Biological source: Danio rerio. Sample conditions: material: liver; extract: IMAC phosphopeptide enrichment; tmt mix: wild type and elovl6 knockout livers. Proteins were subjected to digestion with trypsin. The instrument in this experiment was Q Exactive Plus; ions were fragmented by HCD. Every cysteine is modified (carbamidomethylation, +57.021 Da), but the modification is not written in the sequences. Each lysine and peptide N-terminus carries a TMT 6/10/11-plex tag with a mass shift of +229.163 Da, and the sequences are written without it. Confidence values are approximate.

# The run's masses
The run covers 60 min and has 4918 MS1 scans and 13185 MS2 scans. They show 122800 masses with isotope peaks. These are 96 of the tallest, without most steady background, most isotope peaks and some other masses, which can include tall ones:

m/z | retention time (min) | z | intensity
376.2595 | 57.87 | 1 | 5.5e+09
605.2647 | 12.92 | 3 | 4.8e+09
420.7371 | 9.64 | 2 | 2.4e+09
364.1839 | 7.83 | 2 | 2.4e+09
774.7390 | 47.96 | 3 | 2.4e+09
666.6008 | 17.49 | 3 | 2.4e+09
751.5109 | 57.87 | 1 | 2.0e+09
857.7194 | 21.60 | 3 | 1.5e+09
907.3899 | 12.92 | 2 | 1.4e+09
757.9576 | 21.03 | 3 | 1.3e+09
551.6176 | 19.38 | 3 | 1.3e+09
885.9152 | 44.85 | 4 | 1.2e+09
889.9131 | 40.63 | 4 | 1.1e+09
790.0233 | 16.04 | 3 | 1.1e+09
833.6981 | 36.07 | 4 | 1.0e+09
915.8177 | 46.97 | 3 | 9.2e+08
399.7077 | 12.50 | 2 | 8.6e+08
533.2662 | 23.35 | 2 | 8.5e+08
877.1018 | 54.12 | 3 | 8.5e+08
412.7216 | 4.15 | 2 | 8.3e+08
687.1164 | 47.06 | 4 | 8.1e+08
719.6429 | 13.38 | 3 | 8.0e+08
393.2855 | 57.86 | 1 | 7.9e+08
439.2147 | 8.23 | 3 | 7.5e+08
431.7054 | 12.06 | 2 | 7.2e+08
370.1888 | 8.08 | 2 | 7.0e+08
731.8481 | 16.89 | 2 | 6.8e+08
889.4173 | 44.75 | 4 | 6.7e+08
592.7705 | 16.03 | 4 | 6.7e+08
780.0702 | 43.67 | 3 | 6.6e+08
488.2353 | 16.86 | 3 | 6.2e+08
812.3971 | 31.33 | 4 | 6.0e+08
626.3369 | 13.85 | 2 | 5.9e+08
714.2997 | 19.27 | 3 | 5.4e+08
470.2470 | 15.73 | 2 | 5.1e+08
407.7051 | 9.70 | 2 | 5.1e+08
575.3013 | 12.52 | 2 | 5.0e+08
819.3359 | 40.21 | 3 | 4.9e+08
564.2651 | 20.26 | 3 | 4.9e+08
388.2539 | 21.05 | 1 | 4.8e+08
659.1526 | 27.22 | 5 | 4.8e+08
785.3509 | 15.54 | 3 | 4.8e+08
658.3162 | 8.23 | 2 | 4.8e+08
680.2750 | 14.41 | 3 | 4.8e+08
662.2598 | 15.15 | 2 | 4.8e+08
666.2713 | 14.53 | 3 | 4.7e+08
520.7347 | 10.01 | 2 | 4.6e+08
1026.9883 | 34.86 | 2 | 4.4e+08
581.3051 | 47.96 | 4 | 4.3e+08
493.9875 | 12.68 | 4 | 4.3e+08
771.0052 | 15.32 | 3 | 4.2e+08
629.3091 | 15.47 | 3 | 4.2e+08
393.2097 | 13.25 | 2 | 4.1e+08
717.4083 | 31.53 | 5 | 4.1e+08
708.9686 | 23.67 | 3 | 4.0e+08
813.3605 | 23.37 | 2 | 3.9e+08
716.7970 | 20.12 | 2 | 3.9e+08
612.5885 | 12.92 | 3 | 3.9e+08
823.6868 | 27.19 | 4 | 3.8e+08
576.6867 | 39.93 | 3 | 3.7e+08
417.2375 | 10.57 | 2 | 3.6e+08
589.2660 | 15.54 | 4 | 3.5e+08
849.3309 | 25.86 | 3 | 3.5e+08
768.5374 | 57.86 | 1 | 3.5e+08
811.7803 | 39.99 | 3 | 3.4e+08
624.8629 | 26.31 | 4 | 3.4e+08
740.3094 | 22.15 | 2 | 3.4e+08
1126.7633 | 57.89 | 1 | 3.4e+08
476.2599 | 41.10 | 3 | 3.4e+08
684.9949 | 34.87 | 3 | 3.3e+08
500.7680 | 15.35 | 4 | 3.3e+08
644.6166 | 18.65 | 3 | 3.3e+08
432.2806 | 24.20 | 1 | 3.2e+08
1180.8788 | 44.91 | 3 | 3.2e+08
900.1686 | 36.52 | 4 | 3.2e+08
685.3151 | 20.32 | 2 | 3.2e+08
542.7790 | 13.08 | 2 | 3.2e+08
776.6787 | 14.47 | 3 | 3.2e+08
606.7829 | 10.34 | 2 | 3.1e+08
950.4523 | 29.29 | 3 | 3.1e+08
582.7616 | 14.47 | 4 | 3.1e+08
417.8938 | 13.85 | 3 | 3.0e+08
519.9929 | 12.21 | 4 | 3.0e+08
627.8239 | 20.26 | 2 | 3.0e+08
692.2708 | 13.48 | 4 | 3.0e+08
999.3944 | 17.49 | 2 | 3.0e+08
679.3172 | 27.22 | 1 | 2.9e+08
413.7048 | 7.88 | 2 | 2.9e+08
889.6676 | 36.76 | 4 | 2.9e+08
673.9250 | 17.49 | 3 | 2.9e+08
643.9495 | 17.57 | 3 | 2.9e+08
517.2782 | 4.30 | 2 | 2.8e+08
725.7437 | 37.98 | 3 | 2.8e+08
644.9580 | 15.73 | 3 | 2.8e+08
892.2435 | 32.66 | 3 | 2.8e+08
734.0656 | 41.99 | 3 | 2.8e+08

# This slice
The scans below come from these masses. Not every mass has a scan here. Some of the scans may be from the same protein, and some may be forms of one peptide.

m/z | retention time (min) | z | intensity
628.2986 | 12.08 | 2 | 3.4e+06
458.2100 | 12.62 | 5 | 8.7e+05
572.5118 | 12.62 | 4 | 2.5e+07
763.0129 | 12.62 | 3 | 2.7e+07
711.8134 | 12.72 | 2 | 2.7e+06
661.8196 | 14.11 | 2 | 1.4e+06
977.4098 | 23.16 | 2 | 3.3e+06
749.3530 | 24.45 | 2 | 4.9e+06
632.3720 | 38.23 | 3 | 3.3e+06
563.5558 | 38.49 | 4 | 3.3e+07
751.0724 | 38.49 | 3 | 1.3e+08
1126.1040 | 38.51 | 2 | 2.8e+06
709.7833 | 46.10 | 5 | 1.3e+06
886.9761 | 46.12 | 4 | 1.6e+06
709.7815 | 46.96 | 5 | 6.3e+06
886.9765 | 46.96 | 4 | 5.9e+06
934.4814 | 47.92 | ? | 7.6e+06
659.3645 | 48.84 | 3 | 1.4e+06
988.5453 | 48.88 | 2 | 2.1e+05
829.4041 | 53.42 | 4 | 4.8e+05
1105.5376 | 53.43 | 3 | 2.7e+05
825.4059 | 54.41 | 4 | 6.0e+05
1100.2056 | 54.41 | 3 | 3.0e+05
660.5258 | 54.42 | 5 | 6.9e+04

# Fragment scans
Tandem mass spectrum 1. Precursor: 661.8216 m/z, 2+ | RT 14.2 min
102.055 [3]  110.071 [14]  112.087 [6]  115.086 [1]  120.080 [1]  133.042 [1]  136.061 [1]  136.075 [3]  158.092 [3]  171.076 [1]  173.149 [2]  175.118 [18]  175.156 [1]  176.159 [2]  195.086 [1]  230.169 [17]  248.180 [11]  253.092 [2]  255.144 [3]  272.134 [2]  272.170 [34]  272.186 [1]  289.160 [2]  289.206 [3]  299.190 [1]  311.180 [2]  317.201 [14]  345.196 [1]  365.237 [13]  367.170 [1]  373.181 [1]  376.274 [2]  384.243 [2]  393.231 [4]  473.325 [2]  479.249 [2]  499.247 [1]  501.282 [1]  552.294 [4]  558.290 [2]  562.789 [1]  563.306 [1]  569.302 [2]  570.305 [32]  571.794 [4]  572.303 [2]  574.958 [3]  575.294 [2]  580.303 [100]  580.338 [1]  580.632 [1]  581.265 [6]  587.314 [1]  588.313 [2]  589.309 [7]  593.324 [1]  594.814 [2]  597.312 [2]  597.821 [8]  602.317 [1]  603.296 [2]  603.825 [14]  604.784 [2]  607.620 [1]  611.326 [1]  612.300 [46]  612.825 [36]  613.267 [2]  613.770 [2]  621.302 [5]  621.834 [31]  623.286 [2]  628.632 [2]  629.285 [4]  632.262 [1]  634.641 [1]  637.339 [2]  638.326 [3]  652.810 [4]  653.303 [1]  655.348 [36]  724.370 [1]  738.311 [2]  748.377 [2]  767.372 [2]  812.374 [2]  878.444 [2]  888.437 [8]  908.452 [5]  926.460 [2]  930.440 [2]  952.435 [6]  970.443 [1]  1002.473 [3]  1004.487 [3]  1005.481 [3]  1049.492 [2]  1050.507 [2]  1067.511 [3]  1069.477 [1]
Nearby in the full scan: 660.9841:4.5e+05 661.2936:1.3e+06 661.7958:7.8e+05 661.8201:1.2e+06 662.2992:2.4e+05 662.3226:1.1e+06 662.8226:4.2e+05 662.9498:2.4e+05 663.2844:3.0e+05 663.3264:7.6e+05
Best match: SPSS(ph)PPATNR 99%
From: Ladinin-1 (lad1, A0AB13A8S2)
Peak labels:
- y1, 175.118
- y2, 289.160
- y5, 558.290
- y6, 655.348
- b1, 317.201
- b3, 501.282
- y1-17, 158.092
- y2-17, 272.134
- y3-17, 373.181
- y6-18, 637.339
- y6-17, 638.326
- y7-98, 724.370
- y9-98, 908.452
- b4-98, 570.305
- a1, 289.206
- precursor-98^2, 612.825
- precursor-18^2, 652.810
- precursor-17^2, 653.303
- immonium R-17, 112.087
- whole tag, 230.169

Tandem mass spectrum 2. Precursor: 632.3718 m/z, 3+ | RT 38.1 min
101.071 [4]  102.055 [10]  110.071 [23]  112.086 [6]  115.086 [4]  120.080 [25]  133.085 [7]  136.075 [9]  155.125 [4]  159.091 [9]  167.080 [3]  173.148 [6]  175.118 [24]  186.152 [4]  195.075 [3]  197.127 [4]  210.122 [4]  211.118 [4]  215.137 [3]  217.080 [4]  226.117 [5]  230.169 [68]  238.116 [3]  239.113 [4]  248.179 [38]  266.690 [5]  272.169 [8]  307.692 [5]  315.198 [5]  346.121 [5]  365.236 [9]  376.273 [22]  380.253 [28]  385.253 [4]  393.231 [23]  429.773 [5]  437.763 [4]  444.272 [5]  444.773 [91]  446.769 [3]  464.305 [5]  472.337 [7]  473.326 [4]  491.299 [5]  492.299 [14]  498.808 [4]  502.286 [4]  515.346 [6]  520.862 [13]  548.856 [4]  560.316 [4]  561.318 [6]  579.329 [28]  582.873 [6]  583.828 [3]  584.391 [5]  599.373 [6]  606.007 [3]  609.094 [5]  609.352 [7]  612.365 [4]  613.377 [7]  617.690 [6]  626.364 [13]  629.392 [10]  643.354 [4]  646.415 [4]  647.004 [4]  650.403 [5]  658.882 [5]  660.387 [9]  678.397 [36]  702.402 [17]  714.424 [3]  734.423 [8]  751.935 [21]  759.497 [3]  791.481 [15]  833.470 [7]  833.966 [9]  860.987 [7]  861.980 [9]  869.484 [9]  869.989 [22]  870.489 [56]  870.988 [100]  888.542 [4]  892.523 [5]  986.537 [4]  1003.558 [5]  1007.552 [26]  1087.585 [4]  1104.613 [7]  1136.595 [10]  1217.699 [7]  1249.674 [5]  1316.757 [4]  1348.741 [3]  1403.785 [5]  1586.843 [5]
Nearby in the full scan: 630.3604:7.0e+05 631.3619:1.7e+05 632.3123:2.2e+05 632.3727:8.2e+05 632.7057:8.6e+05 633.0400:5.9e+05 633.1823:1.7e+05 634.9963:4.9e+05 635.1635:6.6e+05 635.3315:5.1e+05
Best match: YVSVITDEINKR 99%
From: Protein ERGIC-53 precursor (lman1, A0AB13A3S9)
Peak labels:
- y1, 175.118
- y2^2, 266.690
- y3, 646.415
- y4, 759.497
- y4^2, 380.253
- y5, 888.542
- y5^2, 444.773
- y6, 1003.558
- y6^2, 502.286
- y7, 1104.613
- y8, 1217.699
- y8^2, 609.352
- y9, 1316.757
- y9^2, 658.882
- y10, 1403.785
- y10^2, 702.402
- y11^2, 751.935
- b1, 393.231
- b2, 492.299
- b3, 579.329
- b4, 678.397
- b5, 791.481
- b6, 892.523
- b7, 1007.552
- b8, 1136.595
- b9, 1249.674
- b11^2, 860.987
- y2-17, 515.346
- y3-17, 629.392
- y3-17^2, 315.198
- y6-17, 986.537
- y7-17, 1087.585
- b3-18, 561.318
- b4-18, 660.387
- a1, 365.236
- a2, 464.305
- a4, 650.403
- precursor-18^3, 626.364
- internal IT-18, 197.127
- internal IT, 215.137
- internal TD, 217.080
- internal TDE, 346.121
- internal EINK, 714.424
- immonium E, 102.055
- immonium R-17, 112.086
- immonium Y, 136.075
- whole tag, 230.169

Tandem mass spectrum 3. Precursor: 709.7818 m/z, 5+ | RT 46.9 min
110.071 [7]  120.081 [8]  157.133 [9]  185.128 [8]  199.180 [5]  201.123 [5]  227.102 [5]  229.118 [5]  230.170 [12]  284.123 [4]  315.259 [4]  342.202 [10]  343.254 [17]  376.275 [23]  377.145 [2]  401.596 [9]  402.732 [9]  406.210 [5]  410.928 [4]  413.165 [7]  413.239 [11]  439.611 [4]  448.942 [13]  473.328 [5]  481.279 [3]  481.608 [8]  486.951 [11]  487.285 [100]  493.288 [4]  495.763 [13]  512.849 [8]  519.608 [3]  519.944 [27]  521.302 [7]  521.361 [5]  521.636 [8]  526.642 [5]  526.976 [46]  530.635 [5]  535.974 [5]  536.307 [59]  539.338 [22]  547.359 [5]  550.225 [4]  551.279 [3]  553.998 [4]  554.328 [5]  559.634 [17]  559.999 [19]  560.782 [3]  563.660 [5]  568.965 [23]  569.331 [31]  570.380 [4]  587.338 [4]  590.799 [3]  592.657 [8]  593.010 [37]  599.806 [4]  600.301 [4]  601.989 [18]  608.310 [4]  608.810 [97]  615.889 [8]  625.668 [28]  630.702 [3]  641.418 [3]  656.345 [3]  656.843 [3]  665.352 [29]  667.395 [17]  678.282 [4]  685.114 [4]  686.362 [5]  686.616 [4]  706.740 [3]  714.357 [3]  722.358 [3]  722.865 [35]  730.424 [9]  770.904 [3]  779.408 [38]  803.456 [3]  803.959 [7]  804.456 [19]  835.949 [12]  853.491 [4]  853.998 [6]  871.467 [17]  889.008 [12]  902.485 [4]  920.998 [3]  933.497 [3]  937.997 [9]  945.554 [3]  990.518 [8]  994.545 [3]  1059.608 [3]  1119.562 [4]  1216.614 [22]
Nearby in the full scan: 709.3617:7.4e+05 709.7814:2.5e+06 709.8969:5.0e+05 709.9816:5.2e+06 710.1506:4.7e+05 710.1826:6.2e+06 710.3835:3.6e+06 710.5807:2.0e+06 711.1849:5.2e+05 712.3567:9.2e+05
Best match: IPLNKS(ph)HNDFVAILDLPEGEHQYK 99%
From: 5'-AMP-activated protein kinase subunit beta-2 isoform X1 (prkab2, A0AC58GC69)
Peak labels:
- y1, 376.275
- y2, 539.338
- y3, 667.395
- y4, 804.456
- y4^2, 402.732
- y5, 933.497
- y6, 990.518
- y6^2, 495.763
- y7, 1119.562
- y8, 1216.614
- y8^2, 608.810
- y8^3, 406.210
- y9^2, 665.352
- y10^2, 722.865
- y12^2, 835.949
- y13^2, 871.467
- y14^2, 920.998
- b1, 343.254
- b5^2, 512.849
- b9^2, 779.408
- b9^3, 519.944
- b10^3, 568.965
- b11^2, 902.485
- b11^3, 601.989
- b12^2, 937.997
- b12^3, 625.668
- b13^2, 994.545
- y7-18^2, 551.279
- y8-18^2, 599.806
- y8-17^2, 600.301
- y9-18^2, 656.345
- y9-17^2, 656.843
- y10-17^2, 714.357
- b6-98^2, 547.359
- b6-18^2, 587.338
- b7-98^2, 615.889
- b9-98^2, 730.424
- b9-17^2, 770.904
- b10-98^2, 803.959
- b11-98^2, 853.491
- b12-98^2, 889.008
- b13-98^2, 945.554
- b15-98^2, 1059.608
- a1, 315.259
- internal AI-28, 157.133
- internal AI, 185.128
- internal LD-28, 201.123
- internal PE, 227.102
- internal LD, 229.118
- internal PEG, 284.123
- internal ILD, 342.202
- internal NDF, 377.145
- internal PEGE, 413.165
- internal AILD, 413.239
- internal PEGEH, 550.225
- internal PEGEHQ, 678.282
- immonium H, 110.071
- immonium F, 120.081
- whole tag, 230.170
- b11-98^2 M+1, 853.998

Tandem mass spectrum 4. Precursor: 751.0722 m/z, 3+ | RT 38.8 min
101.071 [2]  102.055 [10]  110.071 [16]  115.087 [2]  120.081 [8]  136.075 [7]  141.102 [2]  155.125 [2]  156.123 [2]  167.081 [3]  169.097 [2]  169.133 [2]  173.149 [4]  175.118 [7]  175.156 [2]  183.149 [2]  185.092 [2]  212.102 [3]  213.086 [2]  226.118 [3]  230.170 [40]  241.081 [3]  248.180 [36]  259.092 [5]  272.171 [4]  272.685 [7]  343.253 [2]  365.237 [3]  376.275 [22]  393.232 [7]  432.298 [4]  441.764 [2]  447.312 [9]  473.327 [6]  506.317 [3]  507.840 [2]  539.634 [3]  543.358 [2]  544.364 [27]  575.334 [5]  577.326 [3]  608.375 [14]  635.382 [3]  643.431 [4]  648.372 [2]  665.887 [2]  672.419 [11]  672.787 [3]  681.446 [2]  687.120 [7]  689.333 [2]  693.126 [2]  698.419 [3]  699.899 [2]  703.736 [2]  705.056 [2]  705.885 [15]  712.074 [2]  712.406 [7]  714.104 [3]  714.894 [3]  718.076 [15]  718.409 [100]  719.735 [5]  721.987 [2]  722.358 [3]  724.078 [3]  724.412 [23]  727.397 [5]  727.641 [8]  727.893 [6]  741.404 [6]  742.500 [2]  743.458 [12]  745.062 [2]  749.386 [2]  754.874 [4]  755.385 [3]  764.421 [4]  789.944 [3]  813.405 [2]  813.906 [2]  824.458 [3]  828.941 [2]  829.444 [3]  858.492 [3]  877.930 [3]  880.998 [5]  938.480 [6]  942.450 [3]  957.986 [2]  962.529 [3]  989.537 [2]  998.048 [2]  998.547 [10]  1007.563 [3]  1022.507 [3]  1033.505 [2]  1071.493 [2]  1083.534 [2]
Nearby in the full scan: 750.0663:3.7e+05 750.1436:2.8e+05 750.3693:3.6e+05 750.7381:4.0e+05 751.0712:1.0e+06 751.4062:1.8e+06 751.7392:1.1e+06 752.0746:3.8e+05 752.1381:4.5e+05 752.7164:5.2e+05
Best match: YLS(ph)FTDKDAPQAK 85%; or YLS(ph)FTDKDAQPAK 10%
From: non-specific serine/threonine protein kinase (pak2a, Q6DG42)
Peak labels (top candidate):
- y1, 376.275
- y2, 447.312
- y4, 672.419
- y5, 743.458
- y6, 858.492
- y7^2, 608.375
- y8^2, 665.887
- y10^2, 789.944
- b1, 393.232
- b2, 506.317
- b8^2, 754.874
- y11-98^2, 824.458
- y12-98^2, 880.998
- b3-98, 575.334
- b7-98^2, 648.372
- b8-98^2, 705.885
- b9-98^2, 741.404
- a1, 365.237
- precursor-98^3, 718.409
- precursor-18^3, 745.062
- immonium Q, 101.071
- immonium F, 120.081
- immonium Y, 136.075
- whole tag, 230.170

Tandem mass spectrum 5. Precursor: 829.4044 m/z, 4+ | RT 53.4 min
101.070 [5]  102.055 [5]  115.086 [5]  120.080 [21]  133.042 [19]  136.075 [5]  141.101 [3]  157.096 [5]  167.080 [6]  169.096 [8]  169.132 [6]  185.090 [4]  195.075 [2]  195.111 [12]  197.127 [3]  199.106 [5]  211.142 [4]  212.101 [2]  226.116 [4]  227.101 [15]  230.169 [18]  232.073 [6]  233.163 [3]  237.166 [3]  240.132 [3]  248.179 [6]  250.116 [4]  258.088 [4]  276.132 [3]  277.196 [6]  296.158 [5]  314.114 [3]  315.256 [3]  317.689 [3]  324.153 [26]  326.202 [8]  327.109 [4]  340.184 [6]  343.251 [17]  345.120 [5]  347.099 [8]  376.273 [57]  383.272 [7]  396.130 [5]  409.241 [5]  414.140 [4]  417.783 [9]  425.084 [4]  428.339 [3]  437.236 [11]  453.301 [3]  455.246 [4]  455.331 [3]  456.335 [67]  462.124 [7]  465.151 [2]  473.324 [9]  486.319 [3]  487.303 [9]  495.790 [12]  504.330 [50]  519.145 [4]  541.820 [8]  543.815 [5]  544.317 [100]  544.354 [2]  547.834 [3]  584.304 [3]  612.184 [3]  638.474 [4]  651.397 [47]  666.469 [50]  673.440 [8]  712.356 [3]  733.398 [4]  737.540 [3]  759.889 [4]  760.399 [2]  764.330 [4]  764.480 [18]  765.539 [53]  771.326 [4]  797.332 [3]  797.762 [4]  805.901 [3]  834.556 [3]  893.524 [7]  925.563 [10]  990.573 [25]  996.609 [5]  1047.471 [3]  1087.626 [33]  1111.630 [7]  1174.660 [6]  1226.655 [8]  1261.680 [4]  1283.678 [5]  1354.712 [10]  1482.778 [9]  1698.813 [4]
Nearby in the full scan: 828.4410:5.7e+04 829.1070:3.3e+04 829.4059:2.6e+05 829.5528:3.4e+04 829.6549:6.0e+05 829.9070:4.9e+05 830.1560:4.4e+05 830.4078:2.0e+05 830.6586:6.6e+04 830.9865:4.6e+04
Best match: LIPLVCADDGAQM(ox)S(ph)PCSSPPELFQK 99%
From: HIT domain-containing protein (LOC557729, A0A8N7UV06)
Peak labels:
- y1, 376.273
- y2, 504.330
- y3, 651.397
- y3^2, 326.202
- y4, 764.480
- y5, 893.524
- y6, 990.573
- y6^2, 495.790
- y7, 1087.626
- y7^2, 544.317
- y8, 1174.660
- y9, 1261.680
- y11^2, 759.889
- b1, 343.251
- b2, 456.335
- b4, 666.469
- b5, 765.539
- b6, 925.563
- b7, 996.609
- b8, 1111.630
- b9, 1226.655
- b10, 1283.678
- b11, 1354.712
- b12, 1482.778
- y2-18, 486.319
- y2-17, 487.303
- y3-17^2, 317.689
- b14-98, 1698.813
- a1, 315.256
- a2, 428.339
- a4, 638.474
- a5, 737.540
- internal SP-28, 157.096
- internal SP-18, 167.080
- internal SP, 185.090
- internal PP, 195.111
- internal PE-28, 199.106
- internal IP, 211.142
- internal PE, 227.101
- internal CA, 232.073
- internal PC, 258.088
- internal FQ, 276.132
- internal PPE, 324.153
- internal PCS-18, 327.109
- internal PEL, 340.184
- internal PCS, 345.120
- internal CAD, 347.099
- internal S(ph)PC, 425.084
- internal PPEL, 437.236
- internal CADD, 462.124
- internal PPELF, 584.304
- internal PPELFQ, 712.356
- immonium Q, 101.070
- immonium E, 102.055
- immonium F, 120.080
- immonium C(cam), 133.042
- whole tag, 230.169

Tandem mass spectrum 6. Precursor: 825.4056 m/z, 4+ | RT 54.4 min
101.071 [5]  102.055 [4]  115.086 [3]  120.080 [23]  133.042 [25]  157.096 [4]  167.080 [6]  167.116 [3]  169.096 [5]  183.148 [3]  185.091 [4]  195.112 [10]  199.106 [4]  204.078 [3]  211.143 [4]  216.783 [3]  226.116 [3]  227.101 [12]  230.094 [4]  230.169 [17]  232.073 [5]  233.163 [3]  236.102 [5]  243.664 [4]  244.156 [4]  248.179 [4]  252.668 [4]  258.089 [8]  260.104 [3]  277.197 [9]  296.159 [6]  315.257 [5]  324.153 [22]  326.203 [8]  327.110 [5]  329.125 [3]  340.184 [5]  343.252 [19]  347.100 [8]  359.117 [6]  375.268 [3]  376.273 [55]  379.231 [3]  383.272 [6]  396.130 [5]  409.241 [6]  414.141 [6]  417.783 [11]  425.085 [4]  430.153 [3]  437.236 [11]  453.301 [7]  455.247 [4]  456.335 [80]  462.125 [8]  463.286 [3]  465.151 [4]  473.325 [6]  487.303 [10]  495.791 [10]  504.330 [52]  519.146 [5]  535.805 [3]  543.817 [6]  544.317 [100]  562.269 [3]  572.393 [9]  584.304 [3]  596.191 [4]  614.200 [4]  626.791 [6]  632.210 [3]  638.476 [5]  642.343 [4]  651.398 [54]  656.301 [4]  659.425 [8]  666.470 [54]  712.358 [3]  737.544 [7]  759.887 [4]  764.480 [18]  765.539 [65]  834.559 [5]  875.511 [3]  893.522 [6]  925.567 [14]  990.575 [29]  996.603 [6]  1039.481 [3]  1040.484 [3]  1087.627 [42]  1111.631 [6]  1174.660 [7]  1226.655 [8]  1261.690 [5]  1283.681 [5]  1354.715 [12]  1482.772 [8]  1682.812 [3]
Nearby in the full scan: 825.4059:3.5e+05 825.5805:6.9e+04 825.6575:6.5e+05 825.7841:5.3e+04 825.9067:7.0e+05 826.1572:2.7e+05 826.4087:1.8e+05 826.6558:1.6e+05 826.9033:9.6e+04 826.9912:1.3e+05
Relative to scan 5, this peptide measures about 16.00 Da lighter. Shared peaks include scan 5's y5, y6, y6^2, y7, y7^2, y8, y9 and y11^2.
Best match: LIPLVCADDGAQMS(ph)PCSSPPELFQK 99%
From: HIT domain-containing protein (LOC557729, A0A8N7UV06)
Peak labels:
- y1, 376.273
- y2, 504.330
- y2^2, 252.668
- y3, 651.398
- y3^2, 326.203
- y4, 764.480
- y5, 893.522
- y6, 990.575
- y6^2, 495.791
- y7, 1087.627
- y7^2, 544.317
- y8, 1174.660
- y9, 1261.690
- y11^2, 759.887
- b1, 343.252
- b2, 456.335
- b4, 666.470
- b5, 765.539
- b6, 925.567
- b7, 996.603
- b8, 1111.631
- b9, 1226.655
- b10, 1283.681
- b11, 1354.715
- b12, 1482.772
- y2-17, 487.303
- y2-17^2, 244.156
- y5-18, 875.511
- y7-17^2, 535.805
- a1, 315.257
- a4, 638.476
- a5, 737.544
- internal SP-28, 157.096
- internal SP-18, 167.080
- internal PP-28, 167.116
- internal IP-28, 183.148
- internal SP, 185.091
- internal PP, 195.112
- internal PE-28, 199.106
- internal CA-28, 204.078
- internal IP, 211.143
- internal PE, 227.101
- internal PC-28, 230.094
- internal CA, 232.073
- internal PC, 258.089
- internal VC, 260.104
- internal PPE, 324.153
- internal PEL, 340.184
- internal CAD, 347.100
- internal ADDG, 359.117
- internal S(ph)PC, 425.085
- internal PPEL, 437.236
- internal CADD, 462.125
- internal PPELF, 584.304
- internal PLVCAD, 656.301
- internal PPELFQ, 712.358
- immonium Q, 101.071
- immonium E, 102.055
- immonium F, 120.080
- immonium C(cam), 133.042
- whole tag, 230.169

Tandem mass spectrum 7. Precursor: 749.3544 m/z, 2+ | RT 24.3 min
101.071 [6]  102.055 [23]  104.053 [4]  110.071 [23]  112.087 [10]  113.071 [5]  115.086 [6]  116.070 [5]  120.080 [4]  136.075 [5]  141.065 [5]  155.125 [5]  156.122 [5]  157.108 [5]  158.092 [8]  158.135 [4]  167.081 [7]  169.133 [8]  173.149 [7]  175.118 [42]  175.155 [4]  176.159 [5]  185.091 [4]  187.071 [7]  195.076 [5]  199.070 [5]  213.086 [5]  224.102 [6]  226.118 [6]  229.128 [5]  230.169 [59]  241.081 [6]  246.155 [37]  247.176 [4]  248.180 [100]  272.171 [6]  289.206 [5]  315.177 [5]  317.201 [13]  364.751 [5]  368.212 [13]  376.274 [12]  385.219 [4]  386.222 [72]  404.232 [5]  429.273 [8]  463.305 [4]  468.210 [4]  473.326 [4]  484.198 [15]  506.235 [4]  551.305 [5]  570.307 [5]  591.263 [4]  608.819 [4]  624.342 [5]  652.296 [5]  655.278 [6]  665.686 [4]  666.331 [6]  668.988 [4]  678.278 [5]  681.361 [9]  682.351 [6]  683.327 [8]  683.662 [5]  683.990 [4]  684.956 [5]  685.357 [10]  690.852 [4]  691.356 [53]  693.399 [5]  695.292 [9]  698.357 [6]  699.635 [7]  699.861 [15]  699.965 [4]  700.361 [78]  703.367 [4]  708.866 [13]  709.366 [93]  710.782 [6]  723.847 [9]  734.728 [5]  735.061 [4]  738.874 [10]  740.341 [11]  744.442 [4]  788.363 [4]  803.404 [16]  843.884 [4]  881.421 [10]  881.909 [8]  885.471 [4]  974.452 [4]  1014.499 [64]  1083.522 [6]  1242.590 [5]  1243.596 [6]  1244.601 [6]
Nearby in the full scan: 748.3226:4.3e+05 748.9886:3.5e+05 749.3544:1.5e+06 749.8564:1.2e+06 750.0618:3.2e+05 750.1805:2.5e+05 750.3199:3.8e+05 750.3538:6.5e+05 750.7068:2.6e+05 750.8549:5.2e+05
Best match: SS(ph)PNPVTMEAR 60%; or something unlisted 40%
From: Histone deacetylase complex subunit SAP130a (sap130a, F1REK0), if the peptide is right
Peak labels:
- y1, 175.118
- y2, 246.155
- y4, 506.235
- y7, 803.404
- y9, 1014.499
- b1, 317.201
- b2, 484.198
- b4, 695.292
- y1-18, 157.108
- y1-17, 158.092
- y2-17, 229.128
- y10-98, 1083.522
- b2-98, 386.222
- b7-18, 974.452
- a1, 289.206
- precursor-98^2, 700.361
- precursor-18^2, 740.341
- immonium E, 102.055
- immonium M, 104.053
- immonium R-17, 112.087
- whole tag, 230.169

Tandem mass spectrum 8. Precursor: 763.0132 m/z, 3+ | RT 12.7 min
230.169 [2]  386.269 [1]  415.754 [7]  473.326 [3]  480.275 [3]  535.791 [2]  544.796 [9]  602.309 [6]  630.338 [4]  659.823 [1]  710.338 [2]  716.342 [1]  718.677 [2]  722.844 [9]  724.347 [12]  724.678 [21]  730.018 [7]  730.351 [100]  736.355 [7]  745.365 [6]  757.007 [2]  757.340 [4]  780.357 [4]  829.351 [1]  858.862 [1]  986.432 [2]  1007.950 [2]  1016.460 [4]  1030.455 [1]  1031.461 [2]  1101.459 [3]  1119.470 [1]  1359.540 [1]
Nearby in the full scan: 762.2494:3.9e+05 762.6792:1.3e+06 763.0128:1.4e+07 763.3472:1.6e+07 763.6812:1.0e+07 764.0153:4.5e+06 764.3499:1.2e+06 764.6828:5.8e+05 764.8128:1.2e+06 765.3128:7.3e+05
Best match: REDDGS(ph)DDEEGGSRPK 99%
From: RNA polymerase-associated protein CTR9 homolog (ctr9, A3KDM3)
Peak labels:
- y2, 473.326
- y6^2, 415.754
- y7^2, 480.275
- y8^2, 544.796
- y9^2, 602.309
- y10^2, 659.823
- y13^2, 829.351
- b1, 386.269
- b3, 630.338
- b4, 745.365
- y8-18^2, 535.791
- y12-98^2, 722.844
- y13-98^2, 780.357
- b7-98, 986.432
- b8-98, 1101.459
- b10-98, 1359.540
- b14-98^2, 858.862
- precursor-98^3, 730.351
- precursor-18^3, 757.007
- precursor-17^3, 757.340
- whole tag, 230.169

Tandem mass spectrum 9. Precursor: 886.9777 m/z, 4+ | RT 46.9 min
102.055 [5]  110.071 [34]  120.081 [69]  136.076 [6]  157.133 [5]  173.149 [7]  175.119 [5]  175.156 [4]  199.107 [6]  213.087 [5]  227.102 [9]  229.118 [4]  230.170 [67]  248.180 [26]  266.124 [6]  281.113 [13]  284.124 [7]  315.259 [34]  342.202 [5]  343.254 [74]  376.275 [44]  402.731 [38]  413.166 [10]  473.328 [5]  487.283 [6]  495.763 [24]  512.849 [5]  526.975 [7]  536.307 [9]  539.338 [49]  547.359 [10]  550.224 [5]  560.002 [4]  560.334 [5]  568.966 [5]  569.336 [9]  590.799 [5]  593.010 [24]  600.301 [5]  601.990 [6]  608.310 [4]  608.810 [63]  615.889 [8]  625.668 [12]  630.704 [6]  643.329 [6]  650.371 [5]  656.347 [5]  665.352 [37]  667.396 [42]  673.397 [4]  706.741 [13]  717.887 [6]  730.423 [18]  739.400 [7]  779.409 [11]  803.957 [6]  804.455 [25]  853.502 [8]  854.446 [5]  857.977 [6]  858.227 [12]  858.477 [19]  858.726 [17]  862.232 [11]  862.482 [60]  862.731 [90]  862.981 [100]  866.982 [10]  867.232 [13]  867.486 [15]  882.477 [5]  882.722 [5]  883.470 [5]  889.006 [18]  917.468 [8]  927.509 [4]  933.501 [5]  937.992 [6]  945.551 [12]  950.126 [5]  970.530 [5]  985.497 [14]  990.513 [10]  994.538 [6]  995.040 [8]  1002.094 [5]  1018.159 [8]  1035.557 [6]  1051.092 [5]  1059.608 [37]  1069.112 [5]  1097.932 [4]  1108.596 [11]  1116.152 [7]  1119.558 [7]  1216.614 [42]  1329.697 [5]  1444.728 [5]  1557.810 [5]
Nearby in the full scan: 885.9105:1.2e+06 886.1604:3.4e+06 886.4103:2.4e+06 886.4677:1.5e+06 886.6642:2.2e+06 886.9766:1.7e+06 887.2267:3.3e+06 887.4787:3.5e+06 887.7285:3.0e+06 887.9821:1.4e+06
The same neutral mass as scan 3, at another charge and at about the same time. Shared peaks include that scan's y4^2, y5, y6, y6^2, y7, y8, y8^2 and y9^2.
Best match: IPLNKS(ph)HNDFVAILDLPEGEHQYK 99%
From: 5'-AMP-activated protein kinase subunit beta-2 isoform X1 (prkab2, A0AC58GC69)
Peak labels:
- y1, 376.275
- y2, 539.338
- y3, 667.396
- y4, 804.455
- y4^2, 402.731
- y5, 933.501
- y6, 990.513
- y6^2, 495.763
- y7, 1119.558
- y8, 1216.614
- y8^2, 608.810
- y9, 1329.697
- y9^2, 665.352
- y10, 1444.728
- b1, 343.254
- b5^2, 512.849
- b9, 1557.810
- b9^2, 779.409
- b10^3, 568.966
- b11^3, 601.990
- b12^2, 937.992
- b12^3, 625.668
- b13^2, 994.538
- b14^2, 1051.092
- b15^2, 1108.596
- b15^3, 739.400
- y3-17, 650.371
- y8-17^2, 600.301
- y9-18^2, 656.347
- b6-98^2, 547.359
- b7-98^2, 615.889
- b9-98^2, 730.423
- b10-98^2, 803.957
- b12-98^2, 889.006
- b13-98^2, 945.551
- b14-98^2, 1002.094
- b15-98^2, 1059.608
- b16-98^2, 1116.152
- a1, 315.259
- precursor-98^4, 862.482
- precursor-18^4, 882.477
- precursor-17^4, 882.722
- internal PE-28, 199.107
- internal PE, 227.102
- internal LD, 229.118
- internal HQ, 266.124
- internal PEG, 284.124
- internal ILD, 342.202
- internal PEGE, 413.166
- internal PEGEH, 550.224
- immonium E, 102.055
- immonium H, 110.071
- immonium F, 120.081
- immonium Y, 136.076
- whole tag, 230.170
- precursor-98^4 M+1, 862.731
- precursor-98^4 M+2, 862.981
- b13^2 M+1, 995.040

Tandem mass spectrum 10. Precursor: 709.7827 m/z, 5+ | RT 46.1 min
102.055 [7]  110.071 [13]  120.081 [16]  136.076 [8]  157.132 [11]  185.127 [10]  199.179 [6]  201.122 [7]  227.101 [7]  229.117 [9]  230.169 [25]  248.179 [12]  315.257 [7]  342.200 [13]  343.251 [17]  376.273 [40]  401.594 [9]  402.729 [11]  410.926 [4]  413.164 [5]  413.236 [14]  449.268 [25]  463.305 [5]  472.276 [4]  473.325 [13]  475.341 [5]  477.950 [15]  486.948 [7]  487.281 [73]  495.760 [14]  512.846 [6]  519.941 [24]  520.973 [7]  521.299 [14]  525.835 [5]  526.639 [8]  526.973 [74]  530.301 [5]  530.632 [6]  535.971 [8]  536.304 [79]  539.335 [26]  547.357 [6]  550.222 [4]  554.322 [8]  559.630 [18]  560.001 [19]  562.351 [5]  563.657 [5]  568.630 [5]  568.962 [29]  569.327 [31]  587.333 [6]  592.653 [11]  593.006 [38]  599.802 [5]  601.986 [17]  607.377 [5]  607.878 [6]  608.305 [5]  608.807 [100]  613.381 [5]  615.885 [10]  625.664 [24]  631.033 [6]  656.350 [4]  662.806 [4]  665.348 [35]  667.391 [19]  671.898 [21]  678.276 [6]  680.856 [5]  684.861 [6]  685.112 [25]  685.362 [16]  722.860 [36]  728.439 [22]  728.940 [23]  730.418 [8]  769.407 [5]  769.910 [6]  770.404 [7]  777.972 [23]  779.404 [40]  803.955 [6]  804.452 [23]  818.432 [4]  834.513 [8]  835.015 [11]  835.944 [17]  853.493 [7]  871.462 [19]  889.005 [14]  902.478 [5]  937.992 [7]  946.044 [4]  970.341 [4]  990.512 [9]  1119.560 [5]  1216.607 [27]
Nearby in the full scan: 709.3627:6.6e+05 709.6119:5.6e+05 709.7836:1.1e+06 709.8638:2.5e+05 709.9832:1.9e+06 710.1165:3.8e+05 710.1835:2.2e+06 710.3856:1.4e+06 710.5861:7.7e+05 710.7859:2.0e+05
Same precursor as scan 3. The peaks in common include scan 3's y6^2, y7, y8, y8^2, y9^2, y10^2, y12^2 and y13^2.
Best match: IPLNKS(ph)HNDFVAILDLPEGEHQYK 99%
From: 5'-AMP-activated protein kinase subunit beta-2 isoform X1 (prkab2, A0AC58GC69)
Peak labels:
- y1, 376.273
- y2, 539.335
- y3, 667.391
- y4, 804.452
- y4^2, 402.729
- y6, 990.512
- y6^2, 495.760
- y7, 1119.560
- y8, 1216.607
- y8^2, 608.807
- y9^2, 665.348
- y10^2, 722.860
- y12^2, 835.944
- y13^2, 871.462
- b1, 343.251
- b5^2, 512.846
- b9^2, 779.404
- b9^3, 519.941
- b10^3, 568.962
- b11^2, 902.478
- b11^3, 601.986
- b12^2, 937.992
- b12^3, 625.664
- y8-18^2, 599.802
- b6-98^2, 547.357
- b6-18^2, 587.333
- b7-98^2, 615.885
- b9-98^2, 730.418
- b9-18^2, 770.404
- b10-98^2, 803.955
- b11-98^2, 853.493
- b12-98^2, 889.005
- a1, 315.257
- internal AI-28, 157.132
- internal AI, 185.127
- internal LD-28, 201.122
- internal PE, 227.101
- internal LD, 229.117
- internal ILD, 342.200
- internal PEGE, 413.164
- internal AILD, 413.236
- internal PEGEH, 550.222
- internal PEGEHQ, 678.276
- immonium E, 102.055
- immonium H, 110.071
- immonium F, 120.081
- immonium Y, 136.076
- whole tag, 230.169

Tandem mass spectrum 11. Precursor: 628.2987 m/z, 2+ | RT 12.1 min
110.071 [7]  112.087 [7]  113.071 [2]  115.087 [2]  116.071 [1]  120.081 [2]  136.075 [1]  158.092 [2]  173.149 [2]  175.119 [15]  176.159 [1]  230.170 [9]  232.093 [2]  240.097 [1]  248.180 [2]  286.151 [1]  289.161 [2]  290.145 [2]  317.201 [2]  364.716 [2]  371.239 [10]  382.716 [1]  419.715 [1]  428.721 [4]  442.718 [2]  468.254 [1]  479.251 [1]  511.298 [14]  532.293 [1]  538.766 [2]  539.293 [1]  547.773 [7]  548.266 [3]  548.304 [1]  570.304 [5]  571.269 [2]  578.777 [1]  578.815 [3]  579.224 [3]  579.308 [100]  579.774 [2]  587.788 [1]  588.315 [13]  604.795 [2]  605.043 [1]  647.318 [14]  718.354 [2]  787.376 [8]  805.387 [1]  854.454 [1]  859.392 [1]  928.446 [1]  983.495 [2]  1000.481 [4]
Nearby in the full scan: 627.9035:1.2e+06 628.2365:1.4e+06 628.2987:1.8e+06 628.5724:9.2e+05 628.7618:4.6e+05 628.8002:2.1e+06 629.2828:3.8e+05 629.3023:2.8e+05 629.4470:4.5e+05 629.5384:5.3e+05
Best match: SSQDAS(ph)PVR 99%
From: Histone acetyltransferase KAT7a (kat7a, Q08BX4)
Peak labels:
- y1, 175.119
- y3, 371.239
- b1, 317.201
- b3, 532.293
- b4, 647.318
- b5, 718.354
- y1-17, 158.092
- y5-98, 511.298
- b6-98, 787.376
- b8-98, 983.495
- precursor-98^2, 579.308
- immonium R-17, 112.087
- whole tag, 230.170

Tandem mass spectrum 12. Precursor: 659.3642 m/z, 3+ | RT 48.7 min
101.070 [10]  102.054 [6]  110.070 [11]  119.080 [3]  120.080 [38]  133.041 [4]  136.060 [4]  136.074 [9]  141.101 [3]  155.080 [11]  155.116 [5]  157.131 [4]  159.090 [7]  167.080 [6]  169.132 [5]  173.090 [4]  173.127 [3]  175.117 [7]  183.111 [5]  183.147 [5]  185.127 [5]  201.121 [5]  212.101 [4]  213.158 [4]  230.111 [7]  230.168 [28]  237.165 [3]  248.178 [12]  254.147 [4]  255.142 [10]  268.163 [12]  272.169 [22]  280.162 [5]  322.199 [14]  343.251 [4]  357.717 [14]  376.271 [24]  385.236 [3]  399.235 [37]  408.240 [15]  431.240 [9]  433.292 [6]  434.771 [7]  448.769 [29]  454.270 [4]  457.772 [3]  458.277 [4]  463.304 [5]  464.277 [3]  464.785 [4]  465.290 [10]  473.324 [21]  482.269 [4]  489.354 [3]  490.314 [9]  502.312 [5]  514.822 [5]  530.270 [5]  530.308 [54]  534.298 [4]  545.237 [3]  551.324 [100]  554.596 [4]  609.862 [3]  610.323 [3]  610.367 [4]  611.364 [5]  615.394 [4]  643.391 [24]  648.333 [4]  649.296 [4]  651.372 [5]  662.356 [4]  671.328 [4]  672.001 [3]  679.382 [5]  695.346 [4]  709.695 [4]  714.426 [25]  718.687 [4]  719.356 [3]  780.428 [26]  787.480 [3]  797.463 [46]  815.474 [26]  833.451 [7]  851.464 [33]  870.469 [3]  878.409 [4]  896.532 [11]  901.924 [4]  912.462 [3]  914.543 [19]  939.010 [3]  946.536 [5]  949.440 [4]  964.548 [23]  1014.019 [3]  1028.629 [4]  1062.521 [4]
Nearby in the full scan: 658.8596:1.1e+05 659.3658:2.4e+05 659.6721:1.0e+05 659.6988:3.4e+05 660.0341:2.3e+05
Best match: SNVIATVLATQPS(ph)IPR 99%
From: RalBP1-associated Eps domain-containing protein 1 isoform X1 (reps1, A0A8M2B7S1)
Peak labels:
- y1, 175.117
- y2, 272.169
- y5, 649.296
- y7, 878.409
- y8, 949.440
- y9, 1062.521
- b2, 431.240
- b3, 530.308
- b4, 643.391
- b5, 714.426
- b6, 815.474
- b7, 914.543
- y2-17, 255.142
- y4-98, 454.270
- y5-98, 551.324
- y6-98, 679.382
- y7-98, 780.428
- y8-98, 851.464
- y9-98, 964.548
- b6-18, 797.463
- b7-18, 896.532
- a3, 502.312
- a4, 615.394
- a6, 787.480
- internal AT-18, 155.080
- internal IA-28, 157.131
- internal AT, 173.090
- internal TV-28, 173.127
- internal TV-18, 183.111
- internal IA, 185.127
- internal TV, 201.121
- internal TQ-18, 212.101
- internal VI, 213.158
- internal TQ, 230.111
- immonium Q, 101.070
- whole tag, 230.168

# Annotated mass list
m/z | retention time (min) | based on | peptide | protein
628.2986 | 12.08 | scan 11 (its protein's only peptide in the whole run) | SSQDAS(ph)PVR | kat7a (rests on one peptide)
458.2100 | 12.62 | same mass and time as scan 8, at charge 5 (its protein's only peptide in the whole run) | REDDGS(ph)DDEEGGSRPK | ctr9 (rests on one peptide)
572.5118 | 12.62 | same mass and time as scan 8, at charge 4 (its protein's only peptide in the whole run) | REDDGS(ph)DDEEGGSRPK | ctr9 (rests on one peptide)
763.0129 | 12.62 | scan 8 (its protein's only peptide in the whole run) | REDDGS(ph)DDEEGGSRPK | ctr9 (rests on one peptide)
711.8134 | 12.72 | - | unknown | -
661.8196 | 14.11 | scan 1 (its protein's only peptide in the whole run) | SPSS(ph)PPATNR | lad1 (rests on one peptide)
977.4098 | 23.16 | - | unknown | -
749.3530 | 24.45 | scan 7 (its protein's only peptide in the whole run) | SS(ph)PNPVTMEAR (uncertain) | sap130a, if the peptide is right (rests on one peptide)
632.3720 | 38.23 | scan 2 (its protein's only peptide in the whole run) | YVSVITDEINKR | lman1 (rests on one peptide)
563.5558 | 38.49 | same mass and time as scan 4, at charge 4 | YLS(ph)FTDKDAPQAK | pak2a
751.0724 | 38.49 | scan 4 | YLS(ph)FTDKDAPQAK | pak2a
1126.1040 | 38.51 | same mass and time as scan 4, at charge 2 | YLS(ph)FTDKDAPQAK | pak2a
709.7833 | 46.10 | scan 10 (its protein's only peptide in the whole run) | IPLNKS(ph)HNDFVAILDLPEGEHQYK | prkab2 (rests on one peptide)
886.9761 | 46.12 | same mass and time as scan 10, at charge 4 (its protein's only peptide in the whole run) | IPLNKS(ph)HNDFVAILDLPEGEHQYK | prkab2 (rests on one peptide)
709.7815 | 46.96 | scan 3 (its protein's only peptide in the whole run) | IPLNKS(ph)HNDFVAILDLPEGEHQYK | prkab2 (rests on one peptide)
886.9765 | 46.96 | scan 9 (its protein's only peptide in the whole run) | IPLNKS(ph)HNDFVAILDLPEGEHQYK | prkab2 (rests on one peptide)
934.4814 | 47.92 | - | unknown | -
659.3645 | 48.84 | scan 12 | SNVIATVLATQPS(ph)IPR | reps1
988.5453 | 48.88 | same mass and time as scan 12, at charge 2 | SNVIATVLATQPS(ph)IPR | reps1
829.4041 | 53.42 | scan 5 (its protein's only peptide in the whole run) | LIPLVCADDGAQM(ox)S(ph)PCSSPPELFQK | HIT domain-containing protein (A0A8N7UV06) (rests on one peptide)
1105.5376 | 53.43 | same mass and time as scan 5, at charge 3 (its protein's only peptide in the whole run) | LIPLVCADDGAQM(ox)S(ph)PCSSPPELFQK | HIT domain-containing protein (A0A8N7UV06) (rests on one peptide)
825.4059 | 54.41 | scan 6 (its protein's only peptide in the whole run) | LIPLVCADDGAQMS(ph)PCSSPPELFQK | HIT domain-containing protein (A0A8N7UV06) (rests on one peptide)
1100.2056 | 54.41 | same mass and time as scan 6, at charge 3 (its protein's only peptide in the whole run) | LIPLVCADDGAQMS(ph)PCSSPPELFQK | HIT domain-containing protein (A0A8N7UV06) (rests on one peptide)
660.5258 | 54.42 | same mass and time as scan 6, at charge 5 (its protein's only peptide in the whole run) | LIPLVCADDGAQMS(ph)PCSSPPELFQK | HIT domain-containing protein (A0A8N7UV06) (rests on one peptide)